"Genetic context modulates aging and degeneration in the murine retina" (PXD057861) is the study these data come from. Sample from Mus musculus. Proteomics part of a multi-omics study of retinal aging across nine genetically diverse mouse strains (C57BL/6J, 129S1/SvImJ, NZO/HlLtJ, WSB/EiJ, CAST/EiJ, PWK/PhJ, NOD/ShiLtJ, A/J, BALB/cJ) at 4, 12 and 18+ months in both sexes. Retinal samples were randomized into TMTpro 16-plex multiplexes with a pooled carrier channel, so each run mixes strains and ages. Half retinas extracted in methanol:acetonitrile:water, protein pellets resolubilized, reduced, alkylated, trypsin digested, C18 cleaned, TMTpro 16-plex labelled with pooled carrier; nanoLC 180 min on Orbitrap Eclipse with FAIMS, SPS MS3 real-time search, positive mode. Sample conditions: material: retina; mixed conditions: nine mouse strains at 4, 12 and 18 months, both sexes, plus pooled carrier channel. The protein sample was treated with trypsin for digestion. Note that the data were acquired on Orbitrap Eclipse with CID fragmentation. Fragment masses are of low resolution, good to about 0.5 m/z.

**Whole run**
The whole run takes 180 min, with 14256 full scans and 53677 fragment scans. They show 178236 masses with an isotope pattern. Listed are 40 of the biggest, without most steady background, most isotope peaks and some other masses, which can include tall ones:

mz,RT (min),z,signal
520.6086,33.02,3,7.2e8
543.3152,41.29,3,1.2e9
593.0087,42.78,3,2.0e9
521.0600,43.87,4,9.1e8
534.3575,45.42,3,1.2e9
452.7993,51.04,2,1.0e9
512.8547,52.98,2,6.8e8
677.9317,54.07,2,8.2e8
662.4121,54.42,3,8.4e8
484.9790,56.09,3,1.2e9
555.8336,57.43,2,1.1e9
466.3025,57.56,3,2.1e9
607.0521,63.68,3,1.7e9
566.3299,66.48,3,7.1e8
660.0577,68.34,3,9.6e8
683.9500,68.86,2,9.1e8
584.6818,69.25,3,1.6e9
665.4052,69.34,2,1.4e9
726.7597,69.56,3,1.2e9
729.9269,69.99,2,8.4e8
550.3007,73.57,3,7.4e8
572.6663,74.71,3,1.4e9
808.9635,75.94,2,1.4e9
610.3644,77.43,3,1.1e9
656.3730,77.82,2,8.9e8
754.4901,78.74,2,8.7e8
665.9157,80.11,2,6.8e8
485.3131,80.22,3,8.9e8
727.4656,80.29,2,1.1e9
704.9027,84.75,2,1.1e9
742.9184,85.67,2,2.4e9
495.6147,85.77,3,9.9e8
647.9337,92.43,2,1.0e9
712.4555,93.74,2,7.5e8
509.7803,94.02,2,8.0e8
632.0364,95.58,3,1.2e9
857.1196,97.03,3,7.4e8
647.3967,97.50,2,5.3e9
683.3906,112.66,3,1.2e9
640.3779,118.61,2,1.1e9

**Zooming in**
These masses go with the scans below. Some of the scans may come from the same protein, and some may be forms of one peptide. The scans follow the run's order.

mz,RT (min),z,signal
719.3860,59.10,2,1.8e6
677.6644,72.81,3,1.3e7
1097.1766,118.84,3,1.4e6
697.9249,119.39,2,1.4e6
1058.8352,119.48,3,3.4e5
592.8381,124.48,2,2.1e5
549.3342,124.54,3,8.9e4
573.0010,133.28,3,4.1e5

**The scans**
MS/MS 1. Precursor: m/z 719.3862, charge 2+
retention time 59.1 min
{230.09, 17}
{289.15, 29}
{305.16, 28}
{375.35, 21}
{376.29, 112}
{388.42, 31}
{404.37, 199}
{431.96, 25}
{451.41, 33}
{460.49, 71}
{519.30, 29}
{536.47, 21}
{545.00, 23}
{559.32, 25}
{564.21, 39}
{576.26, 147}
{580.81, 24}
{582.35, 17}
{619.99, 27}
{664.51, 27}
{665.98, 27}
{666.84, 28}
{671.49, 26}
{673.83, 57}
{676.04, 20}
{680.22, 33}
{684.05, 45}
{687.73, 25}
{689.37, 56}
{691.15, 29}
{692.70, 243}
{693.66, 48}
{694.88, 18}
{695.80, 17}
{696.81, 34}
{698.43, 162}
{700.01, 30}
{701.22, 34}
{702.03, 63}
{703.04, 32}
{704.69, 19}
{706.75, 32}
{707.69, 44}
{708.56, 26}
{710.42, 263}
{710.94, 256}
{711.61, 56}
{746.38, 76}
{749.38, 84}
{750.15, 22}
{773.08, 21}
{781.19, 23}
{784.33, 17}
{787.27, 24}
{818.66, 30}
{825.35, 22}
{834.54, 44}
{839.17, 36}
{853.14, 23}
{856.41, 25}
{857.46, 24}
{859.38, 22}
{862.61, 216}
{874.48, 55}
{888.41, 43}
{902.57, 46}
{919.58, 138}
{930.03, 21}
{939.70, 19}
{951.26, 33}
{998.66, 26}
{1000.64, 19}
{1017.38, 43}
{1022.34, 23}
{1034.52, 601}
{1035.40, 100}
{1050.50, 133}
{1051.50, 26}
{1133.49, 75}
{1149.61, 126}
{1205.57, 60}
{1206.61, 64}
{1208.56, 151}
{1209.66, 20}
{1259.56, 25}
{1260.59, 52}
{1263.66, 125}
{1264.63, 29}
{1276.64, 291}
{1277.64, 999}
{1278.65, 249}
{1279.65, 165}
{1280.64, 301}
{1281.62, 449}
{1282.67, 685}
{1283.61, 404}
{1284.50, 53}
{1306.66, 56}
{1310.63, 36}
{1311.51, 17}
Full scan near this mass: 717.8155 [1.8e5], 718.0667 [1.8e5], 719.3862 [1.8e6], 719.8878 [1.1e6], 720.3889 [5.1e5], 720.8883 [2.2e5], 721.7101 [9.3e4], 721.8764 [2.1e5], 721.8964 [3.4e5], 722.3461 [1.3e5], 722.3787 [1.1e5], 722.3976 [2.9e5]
Candidate: [TMTpro]-VC[Carbamidomethyl]QGIGMVNR
Confidence: very strong
Source protein: Peptidyl-prolyl cis-trans isomerase-like 1 (Ppil1, Q9D0W5)
Fragment assignments: y2 +NR 289.15 | y4 +MV 519.30 | y5 +G 576.26 | y6 +I 689.37 | y7 +G 746.38 | y8 +Q 874.48 | y9 +C[Carbamidomethyl] 1034.52 | b1 +[TMTpro]-V 404.37 | b4 +C[Carbamidomethyl]QG 749.38 | b5 +I 862.61 | b6 +G 919.58 | b7 +M 1050.50 | b8 +V 1149.61 | b9 +N 1263.66 | y5-NH3 559.32 | y8-H2O 856.41 | b6-NH3 902.57 | a1 376.29 | a5 834.54 | parent-H2O²⁺ 710.42 | y9 13C 1035.40 | b7 13C 1051.50 | b9 13C 1264.63

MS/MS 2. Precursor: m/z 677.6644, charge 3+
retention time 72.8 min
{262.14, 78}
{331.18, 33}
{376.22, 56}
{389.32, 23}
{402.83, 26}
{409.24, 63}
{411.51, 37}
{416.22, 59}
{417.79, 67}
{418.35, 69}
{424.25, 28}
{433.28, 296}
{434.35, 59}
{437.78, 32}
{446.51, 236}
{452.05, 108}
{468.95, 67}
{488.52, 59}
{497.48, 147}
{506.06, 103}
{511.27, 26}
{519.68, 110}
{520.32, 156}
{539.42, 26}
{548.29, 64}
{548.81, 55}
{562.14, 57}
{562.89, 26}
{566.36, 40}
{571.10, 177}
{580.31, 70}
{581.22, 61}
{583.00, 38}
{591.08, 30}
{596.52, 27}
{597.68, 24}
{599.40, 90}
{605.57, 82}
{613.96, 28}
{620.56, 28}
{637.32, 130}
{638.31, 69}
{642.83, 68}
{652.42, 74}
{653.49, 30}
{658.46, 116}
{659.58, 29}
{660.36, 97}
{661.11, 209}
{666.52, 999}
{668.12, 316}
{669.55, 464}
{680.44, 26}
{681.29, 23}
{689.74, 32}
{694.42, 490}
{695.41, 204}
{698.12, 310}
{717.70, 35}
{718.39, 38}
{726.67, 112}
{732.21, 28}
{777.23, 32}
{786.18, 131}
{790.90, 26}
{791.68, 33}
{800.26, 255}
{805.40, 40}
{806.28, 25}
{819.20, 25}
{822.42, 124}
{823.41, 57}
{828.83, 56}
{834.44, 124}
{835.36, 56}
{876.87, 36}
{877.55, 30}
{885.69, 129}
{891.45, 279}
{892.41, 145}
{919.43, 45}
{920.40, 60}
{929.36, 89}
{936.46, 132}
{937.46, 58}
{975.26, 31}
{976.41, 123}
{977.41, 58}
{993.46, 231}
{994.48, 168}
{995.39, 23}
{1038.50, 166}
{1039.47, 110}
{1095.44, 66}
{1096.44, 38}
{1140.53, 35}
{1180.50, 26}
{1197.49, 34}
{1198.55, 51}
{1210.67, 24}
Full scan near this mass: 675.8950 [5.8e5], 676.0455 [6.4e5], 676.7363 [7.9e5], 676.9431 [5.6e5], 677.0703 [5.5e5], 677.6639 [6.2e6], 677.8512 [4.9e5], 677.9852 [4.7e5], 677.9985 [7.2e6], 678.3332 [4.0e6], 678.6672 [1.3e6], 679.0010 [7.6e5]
Candidate: [TMTpro]-FGGNPGGFGNQGGFGNSR
Confidence: very strong
Source protein: TAR DNA-binding protein 43 (Tardbp, Q921F2)
Fragment assignments: y2 +SR 262.14 | y3 +N 376.22 | y4 +G 433.28 | y5 +F 580.31 | y6 +G 637.32 | y7 +G 694.42 | y8 +Q 822.42 | y9 +N 936.46 | y10 +G 993.46 | y10²⁺ 497.48 | y11 +F 1140.53 | y11²⁺ 571.10 | y12 +G 1197.49 | y12²⁺ 599.40 | b3 +[TMTpro]-FGG 566.36 | b4 +N 680.44 | b6 +PG 834.44 | b7 +G 891.45 | b8 +F 1038.50 | b10²⁺ +GN 605.57 | b11²⁺ +Q 669.55 | b12²⁺ +G 698.12 | b13²⁺ +G 726.67 | b14²⁺ +F 800.26 | b16²⁺ +GN 885.69 | b17²⁺ +S 929.36 | y4-NH3 416.22 | y8-NH3 805.40 | y10-NH3 976.41 | b11-H2O²⁺ 660.36 | y4 13C 434.35 | y6 13C 638.31 | y7 13C 695.41 | y8-NH3 13C 806.28 | y8 13C 823.41 | b6 13C 835.36 | b7 13C 892.41 | y9 13C 937.46 | y10-NH3 13C 977.41 | y10 13C 994.48 | b8 13C 1039.47

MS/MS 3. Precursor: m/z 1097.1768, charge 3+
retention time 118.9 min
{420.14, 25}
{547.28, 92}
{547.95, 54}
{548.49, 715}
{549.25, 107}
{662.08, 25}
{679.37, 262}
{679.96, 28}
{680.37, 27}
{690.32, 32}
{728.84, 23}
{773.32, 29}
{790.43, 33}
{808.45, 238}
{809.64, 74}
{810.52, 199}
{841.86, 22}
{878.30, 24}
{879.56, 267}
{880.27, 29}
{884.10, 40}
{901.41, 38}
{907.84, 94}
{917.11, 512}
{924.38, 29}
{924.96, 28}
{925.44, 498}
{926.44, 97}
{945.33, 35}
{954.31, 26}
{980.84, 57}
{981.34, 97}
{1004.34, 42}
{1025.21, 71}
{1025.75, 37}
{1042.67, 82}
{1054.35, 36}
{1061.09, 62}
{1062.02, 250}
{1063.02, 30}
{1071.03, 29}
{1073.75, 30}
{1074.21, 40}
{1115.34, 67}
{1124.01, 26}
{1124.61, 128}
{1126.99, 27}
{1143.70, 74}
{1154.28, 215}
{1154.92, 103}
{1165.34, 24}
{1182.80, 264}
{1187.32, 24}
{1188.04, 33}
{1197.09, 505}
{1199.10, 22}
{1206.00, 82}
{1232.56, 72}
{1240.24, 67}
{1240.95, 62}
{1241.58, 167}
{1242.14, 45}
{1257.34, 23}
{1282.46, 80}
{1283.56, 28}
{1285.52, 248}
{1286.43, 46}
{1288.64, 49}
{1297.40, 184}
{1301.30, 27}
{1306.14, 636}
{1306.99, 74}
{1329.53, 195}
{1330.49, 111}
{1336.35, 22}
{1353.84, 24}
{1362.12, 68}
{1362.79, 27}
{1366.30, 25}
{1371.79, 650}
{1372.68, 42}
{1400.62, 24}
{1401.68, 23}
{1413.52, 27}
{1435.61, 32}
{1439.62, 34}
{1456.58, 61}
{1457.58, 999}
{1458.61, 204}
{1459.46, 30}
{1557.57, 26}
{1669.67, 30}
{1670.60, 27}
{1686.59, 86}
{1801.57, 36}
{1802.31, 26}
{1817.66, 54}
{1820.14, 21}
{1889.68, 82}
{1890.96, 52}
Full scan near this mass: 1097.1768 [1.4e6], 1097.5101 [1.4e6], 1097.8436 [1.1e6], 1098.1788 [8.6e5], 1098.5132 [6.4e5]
Candidate: [TMTpro]-DFGWDPC[Carbamidomethyl]FQPDGYEQTYAEMPK[TMTpro]
Confidence: very strong
Source protein: Inosine triphosphate pyrophosphatase (Itpa, Q9D892)
Fragment assignments: y2 +PK[TMTpro] 548.49 | y3 +M 679.37 | y4 +E 808.45 | y5 +A 879.56 | y6 +Y 1042.67 | y7 +T 1143.70 | y9 +EQ 1400.62 | y13²⁺ 917.11 | y14²⁺ +Q 981.34 | y20²⁺ 1362.12 | y21²⁺ +F 1435.61 | b1 +[TMTpro]-D 420.14 | b4 +FGW 810.52 | b5 +D 925.44 | b8 +PC[Carbamidomethyl]F 1329.53 | b9 +Q 1457.58 | b11 +PD 1669.67 | b13 +GY 1889.68 | b16²⁺ +EQT 1124.61 | b17²⁺ +Y 1206.00 | b18²⁺ +A 1241.58 | b19²⁺ +E 1306.14 | b20²⁺ +M 1371.79 | y4-H2O 790.43 | y13-H2O²⁺ 907.84 | b9-H2O 1439.62 | b17-H2O²⁺ 1197.09 | b19-H2O²⁺ 1297.40 | y17²⁺ or b7 1182.80 | y4 13C 809.64 | b5 13C 926.44 | b8 13C 1330.49 | y9 13C 1401.68 | b9 13C 1458.61 | b11 13C 1670.60

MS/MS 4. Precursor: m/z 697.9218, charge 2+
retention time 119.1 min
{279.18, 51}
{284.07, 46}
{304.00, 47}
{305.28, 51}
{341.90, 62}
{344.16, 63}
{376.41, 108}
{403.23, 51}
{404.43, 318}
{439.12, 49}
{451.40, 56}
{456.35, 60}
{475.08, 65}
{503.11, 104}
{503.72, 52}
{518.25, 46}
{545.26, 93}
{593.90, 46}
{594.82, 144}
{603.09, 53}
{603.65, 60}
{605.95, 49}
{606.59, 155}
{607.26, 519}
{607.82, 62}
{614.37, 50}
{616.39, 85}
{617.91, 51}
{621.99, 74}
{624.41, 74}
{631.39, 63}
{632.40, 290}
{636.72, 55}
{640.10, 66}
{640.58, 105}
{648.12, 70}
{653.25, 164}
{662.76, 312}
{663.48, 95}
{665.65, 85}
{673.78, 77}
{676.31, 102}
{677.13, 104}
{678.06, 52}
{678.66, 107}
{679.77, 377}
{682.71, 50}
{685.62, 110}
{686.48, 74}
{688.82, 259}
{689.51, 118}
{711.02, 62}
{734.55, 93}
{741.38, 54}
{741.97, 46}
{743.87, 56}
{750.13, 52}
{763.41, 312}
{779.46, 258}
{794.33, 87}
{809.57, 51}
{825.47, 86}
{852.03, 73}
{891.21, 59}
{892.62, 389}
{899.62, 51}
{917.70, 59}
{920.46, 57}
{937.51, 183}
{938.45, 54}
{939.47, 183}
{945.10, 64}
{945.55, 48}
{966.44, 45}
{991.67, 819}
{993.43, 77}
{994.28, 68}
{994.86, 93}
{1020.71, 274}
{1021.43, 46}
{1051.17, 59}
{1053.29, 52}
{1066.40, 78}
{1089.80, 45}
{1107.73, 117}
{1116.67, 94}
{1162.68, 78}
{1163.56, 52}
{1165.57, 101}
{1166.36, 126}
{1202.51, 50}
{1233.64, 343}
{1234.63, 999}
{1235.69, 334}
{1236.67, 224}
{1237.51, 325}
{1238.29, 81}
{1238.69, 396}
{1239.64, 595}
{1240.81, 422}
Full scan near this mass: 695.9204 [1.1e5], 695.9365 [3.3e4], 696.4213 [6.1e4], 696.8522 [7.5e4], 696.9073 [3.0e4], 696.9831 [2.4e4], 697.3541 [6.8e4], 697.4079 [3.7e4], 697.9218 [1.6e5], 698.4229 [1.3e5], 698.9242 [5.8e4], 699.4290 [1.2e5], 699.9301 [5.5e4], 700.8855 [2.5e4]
Candidate: [TMTpro]-VVEFLQSLR
Confidence: very strong
Source protein: TERF1-interacting nuclear factor 2 (Tinf2, Q9QXG9)
Fragment assignments: y5 616.39 | y6 +F 763.41 | y8 +VE 991.67 | b1 +[TMTpro]-V 404.43 | b3 +VE 632.40 | b4 +F 779.46 | b6 +LQ 1020.71 | b7 +S 1107.73 | b3-H2O 614.37 | b7-H2O 1089.80 | a1 376.41 | y7 or b5 892.62 | parent-H2O²⁺ 688.82

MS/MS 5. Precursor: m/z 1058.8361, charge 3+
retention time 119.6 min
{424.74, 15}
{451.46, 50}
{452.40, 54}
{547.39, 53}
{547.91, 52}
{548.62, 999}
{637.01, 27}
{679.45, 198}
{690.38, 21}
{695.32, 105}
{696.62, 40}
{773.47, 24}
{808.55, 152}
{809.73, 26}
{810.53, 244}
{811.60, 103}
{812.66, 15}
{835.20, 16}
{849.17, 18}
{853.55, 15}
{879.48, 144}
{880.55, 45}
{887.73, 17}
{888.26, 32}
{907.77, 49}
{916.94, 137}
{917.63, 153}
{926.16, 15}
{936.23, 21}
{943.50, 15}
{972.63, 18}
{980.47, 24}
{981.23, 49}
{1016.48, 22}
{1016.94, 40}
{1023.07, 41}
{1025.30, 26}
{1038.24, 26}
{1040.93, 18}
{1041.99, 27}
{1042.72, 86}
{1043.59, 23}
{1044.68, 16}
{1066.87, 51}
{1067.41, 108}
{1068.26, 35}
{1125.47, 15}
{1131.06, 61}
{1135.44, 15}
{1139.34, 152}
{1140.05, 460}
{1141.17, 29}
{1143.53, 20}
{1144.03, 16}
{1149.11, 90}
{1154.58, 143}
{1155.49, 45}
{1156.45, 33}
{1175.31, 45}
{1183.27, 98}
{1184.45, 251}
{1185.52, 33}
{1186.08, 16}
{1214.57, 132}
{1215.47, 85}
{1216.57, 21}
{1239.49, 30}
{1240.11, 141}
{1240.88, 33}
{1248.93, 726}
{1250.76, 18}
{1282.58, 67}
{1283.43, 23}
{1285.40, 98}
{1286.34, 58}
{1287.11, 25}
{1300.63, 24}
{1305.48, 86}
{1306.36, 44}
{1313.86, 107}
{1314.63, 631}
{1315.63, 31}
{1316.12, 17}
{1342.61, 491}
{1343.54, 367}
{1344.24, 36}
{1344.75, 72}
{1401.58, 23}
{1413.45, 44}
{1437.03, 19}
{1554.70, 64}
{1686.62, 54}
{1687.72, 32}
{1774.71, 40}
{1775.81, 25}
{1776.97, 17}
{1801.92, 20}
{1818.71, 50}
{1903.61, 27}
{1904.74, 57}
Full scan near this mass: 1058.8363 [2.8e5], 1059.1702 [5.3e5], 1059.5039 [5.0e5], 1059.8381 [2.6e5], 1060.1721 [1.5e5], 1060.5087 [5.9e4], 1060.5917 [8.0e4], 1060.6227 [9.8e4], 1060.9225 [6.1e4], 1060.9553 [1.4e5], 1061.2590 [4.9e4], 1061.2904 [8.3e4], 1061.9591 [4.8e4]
Compared with scan 3, this peptide measures about 115.02 Da lighter. The peaks in common include scan 3's y2, y3, y4, y5, y6, y13²⁺ and y14²⁺. Moved by the same mass: that scan's b4 to 695.32 (b3 here), b5 to 810.53 (b4 here), b8 to 1214.57 (b7 here), b9 to 1342.61 (b8 here), b11 to 1554.70 (b10 here).
Candidate: [TMTpro]-FGWDPC[Carbamidomethyl]FQPDGYEQTYAEMPK[TMTpro]
Confidence: very strong
Source protein: Inosine triphosphate pyrophosphatase (Itpa, Q9D892)
Fragment assignments: y1 +K[TMTpro] 451.46 | y2 +P 548.62 | y3 +M 679.45 | y4 +E 808.55 | y5 +A 879.48 | y6 +Y 1042.72 | y13²⁺ 916.94 | y14²⁺ +Q 981.23 | y17²⁺ +PC[Carbamidomethyl]F 1183.27 | b1 +[TMTpro]-F 452.40 | b3 +GW 695.32 | b4 +D 810.53 | b6 +PC[Carbamidomethyl] 1067.41 | b7 +F 1214.57 | b8 +Q 1342.61 | b10 +PD 1554.70 | b12 +GY 1774.71 | b14²⁺ +EQ 1016.48 | b17²⁺ +TYA 1184.45 | b18²⁺ +E 1248.93 | b19²⁺ +M 1313.86 | b18-H2O²⁺ 1239.49 | b19-H2O²⁺ or b19-NH3²⁺ 1305.48 | y4 13C 809.73 | b4 13C 811.60 | y5 13C 880.55 | y6 13C 1043.59 | b6 13C 1068.26 | b7 13C 1215.47 | b8 13C 1343.54 | b12 13C 1775.81

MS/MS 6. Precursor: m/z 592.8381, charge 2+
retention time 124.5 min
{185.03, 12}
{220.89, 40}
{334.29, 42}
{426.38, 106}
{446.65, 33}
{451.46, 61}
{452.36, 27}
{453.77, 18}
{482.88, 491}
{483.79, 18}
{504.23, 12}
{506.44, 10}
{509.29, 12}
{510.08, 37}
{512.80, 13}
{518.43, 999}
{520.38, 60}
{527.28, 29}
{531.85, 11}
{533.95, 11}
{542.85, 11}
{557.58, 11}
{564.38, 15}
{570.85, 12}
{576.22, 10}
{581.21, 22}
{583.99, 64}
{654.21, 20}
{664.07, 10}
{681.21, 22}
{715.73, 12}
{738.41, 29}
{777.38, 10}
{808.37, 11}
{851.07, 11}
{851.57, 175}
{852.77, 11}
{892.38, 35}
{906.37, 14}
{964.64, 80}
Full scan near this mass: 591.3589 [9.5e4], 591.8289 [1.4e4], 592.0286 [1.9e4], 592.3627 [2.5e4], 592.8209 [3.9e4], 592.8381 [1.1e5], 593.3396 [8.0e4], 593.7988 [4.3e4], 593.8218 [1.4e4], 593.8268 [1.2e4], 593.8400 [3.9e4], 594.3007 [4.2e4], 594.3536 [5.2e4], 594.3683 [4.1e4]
Candidate: [TMTpro]-FTGAGILAM
Confidence: strong
Source protein: Peptidyl-prolyl cis-trans isomerase-like 1 (Ppil1, Q9D0W5)
Fragment assignments: y3 +LAM 334.29 | b4 681.21 | b5 +G 738.41 | b6 +I 851.57 | b7 +L 964.64 | parent-H2O²⁺ 583.99 | b6 13C 852.77

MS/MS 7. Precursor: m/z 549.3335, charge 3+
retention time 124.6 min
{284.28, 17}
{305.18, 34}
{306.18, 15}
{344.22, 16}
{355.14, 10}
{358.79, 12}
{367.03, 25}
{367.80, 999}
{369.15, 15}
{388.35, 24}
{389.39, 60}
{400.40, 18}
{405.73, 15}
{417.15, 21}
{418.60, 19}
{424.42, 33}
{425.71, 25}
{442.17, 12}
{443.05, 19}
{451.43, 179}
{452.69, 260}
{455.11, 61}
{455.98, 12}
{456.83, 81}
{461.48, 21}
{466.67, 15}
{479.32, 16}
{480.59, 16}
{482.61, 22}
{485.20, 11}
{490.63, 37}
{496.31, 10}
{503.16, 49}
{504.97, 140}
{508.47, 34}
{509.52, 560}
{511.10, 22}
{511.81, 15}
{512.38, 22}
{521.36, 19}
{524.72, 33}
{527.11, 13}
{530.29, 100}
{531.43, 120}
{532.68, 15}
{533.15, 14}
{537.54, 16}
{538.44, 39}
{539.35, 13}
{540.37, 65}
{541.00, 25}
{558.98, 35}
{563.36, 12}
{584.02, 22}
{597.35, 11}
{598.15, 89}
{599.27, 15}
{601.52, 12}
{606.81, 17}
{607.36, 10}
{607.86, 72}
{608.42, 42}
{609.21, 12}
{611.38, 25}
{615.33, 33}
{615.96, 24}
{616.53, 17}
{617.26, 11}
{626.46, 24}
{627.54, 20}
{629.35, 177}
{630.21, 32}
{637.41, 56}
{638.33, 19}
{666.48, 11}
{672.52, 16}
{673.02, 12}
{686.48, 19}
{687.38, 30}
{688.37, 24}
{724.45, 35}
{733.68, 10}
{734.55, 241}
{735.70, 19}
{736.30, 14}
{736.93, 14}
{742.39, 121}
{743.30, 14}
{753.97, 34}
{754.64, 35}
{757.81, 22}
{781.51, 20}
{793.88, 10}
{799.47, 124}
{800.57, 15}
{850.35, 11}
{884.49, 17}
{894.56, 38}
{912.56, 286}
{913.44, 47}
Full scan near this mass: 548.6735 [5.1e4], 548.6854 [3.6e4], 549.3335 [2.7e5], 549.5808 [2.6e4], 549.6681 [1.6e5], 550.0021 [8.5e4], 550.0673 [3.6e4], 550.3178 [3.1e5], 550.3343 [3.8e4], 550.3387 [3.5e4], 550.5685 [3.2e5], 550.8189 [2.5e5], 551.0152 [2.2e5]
Candidate: TSDLIVLGLPWK[TMTpro]
Confidence: very strong
Source protein: TAR DNA-binding protein 43 (Tardbp, Q921F2)
Fragment assignments: y1 +K[TMTpro] 451.43 | y2 +W 637.41 | y3 +P 734.55 | y3²⁺ 367.80 | y5²⁺ +GL 452.69 | y6²⁺ +L 509.52 | y7²⁺ +V 558.98 | b4 417.15 | b5 +I 530.29 | b6 +V 629.35 | b7 +L 742.39 | b8 +G 799.47 | b9 +L 912.56 | b9²⁺ 456.83 | b11²⁺ +PW 598.15 | b6-H2O 611.38 | b7-H2O 724.45 | b9-H2O 894.56 | b6 13C 630.21 | y2 13C 638.33 | y3 13C 735.70 | b7 13C 743.30 | b8 13C 800.57 | b9 13C 913.44

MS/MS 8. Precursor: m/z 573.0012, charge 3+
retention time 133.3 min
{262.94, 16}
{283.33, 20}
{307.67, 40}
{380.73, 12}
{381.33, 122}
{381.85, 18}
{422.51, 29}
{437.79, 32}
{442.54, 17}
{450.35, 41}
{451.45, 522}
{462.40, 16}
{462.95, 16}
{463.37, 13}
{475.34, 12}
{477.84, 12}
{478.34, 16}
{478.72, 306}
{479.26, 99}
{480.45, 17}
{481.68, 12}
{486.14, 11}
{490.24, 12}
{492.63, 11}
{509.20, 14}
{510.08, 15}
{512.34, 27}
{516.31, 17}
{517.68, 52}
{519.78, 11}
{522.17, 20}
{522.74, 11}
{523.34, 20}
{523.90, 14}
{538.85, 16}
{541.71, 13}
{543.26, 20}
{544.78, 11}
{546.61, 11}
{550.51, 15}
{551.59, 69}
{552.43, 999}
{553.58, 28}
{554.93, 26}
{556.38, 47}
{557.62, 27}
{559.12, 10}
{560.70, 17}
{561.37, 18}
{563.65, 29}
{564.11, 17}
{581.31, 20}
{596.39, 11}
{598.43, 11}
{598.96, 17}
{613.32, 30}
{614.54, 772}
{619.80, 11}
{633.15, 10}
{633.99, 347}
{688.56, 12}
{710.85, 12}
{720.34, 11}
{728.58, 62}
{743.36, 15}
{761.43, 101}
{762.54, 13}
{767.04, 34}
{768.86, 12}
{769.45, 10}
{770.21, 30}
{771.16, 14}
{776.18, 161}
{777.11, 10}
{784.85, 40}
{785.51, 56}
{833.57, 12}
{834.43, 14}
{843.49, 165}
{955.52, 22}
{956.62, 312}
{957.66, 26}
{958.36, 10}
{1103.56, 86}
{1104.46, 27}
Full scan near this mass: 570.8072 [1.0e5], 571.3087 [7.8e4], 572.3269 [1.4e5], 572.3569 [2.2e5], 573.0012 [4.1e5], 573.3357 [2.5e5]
Candidate: [TMTpro]-YIFDLFYK[TMTpro]
Confidence: very strong
Source protein: Protein BUD31 homolog (Bud31, Q6PGH1)
Fragment assignments: y1 +K[TMTpro] 451.45 | y2 +Y 614.54 | y3 +F 761.43 | y3²⁺ 381.33 | y4²⁺ +L 437.79 | b2 +[TMTpro]-YI 581.31 | b3 +F 728.58 | b4 +D 843.49 | b4²⁺ 422.51 | b5 +L 956.62 | b5²⁺ 478.72 | b6 +F 1103.56 | b6²⁺ 552.43 | b7²⁺ +Y 633.99 | y3 13C 762.54 | b5 13C 957.66 | b6 13C 1104.46

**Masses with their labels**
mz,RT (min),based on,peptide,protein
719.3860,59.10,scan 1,[TMTpro]-VC[Carbamidomethyl]QGIGMVNR,Ppil1
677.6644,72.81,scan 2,[TMTpro]-FGGNPGGFGNQGGFGNSR,Tardbp
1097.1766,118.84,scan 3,[TMTpro]-DFGWDPC[Carbamidomethyl]FQPDGYEQTYAEMPK[TMTpro],Itpa
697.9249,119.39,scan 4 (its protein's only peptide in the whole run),[TMTpro]-VVEFLQSLR,Tinf2 (rests on one peptide)
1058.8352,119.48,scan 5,[TMTpro]-FGWDPC[Carbamidomethyl]FQPDGYEQTYAEMPK[TMTpro],Itpa
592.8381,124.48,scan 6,[TMTpro]-FTGAGILAM,Ppil1
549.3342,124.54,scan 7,TSDLIVLGLPWK[TMTpro],Tardbp
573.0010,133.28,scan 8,[TMTpro]-YIFDLFYK[TMTpro],Bud31

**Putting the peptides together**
- Scans 1 and 6: 2 peptides of Peptidyl-prolyl cis-trans isomerase-like 1 (Ppil1, Q9D0W5). These scans cover residues 92-100 and 132-141 of its 166 residues.
- Scans 2 and 7: 2 peptides of TAR DNA-binding protein 43 (Tardbp, Q921F2). These scans cover residues 103-114 and 276-293 of its 414 residues.
- Scans 3 and 5: 2 peptides of Inosine triphosphate pyrophosphatase (Itpa, Q9D892). These scans cover residues 148-169 of its 198 residues.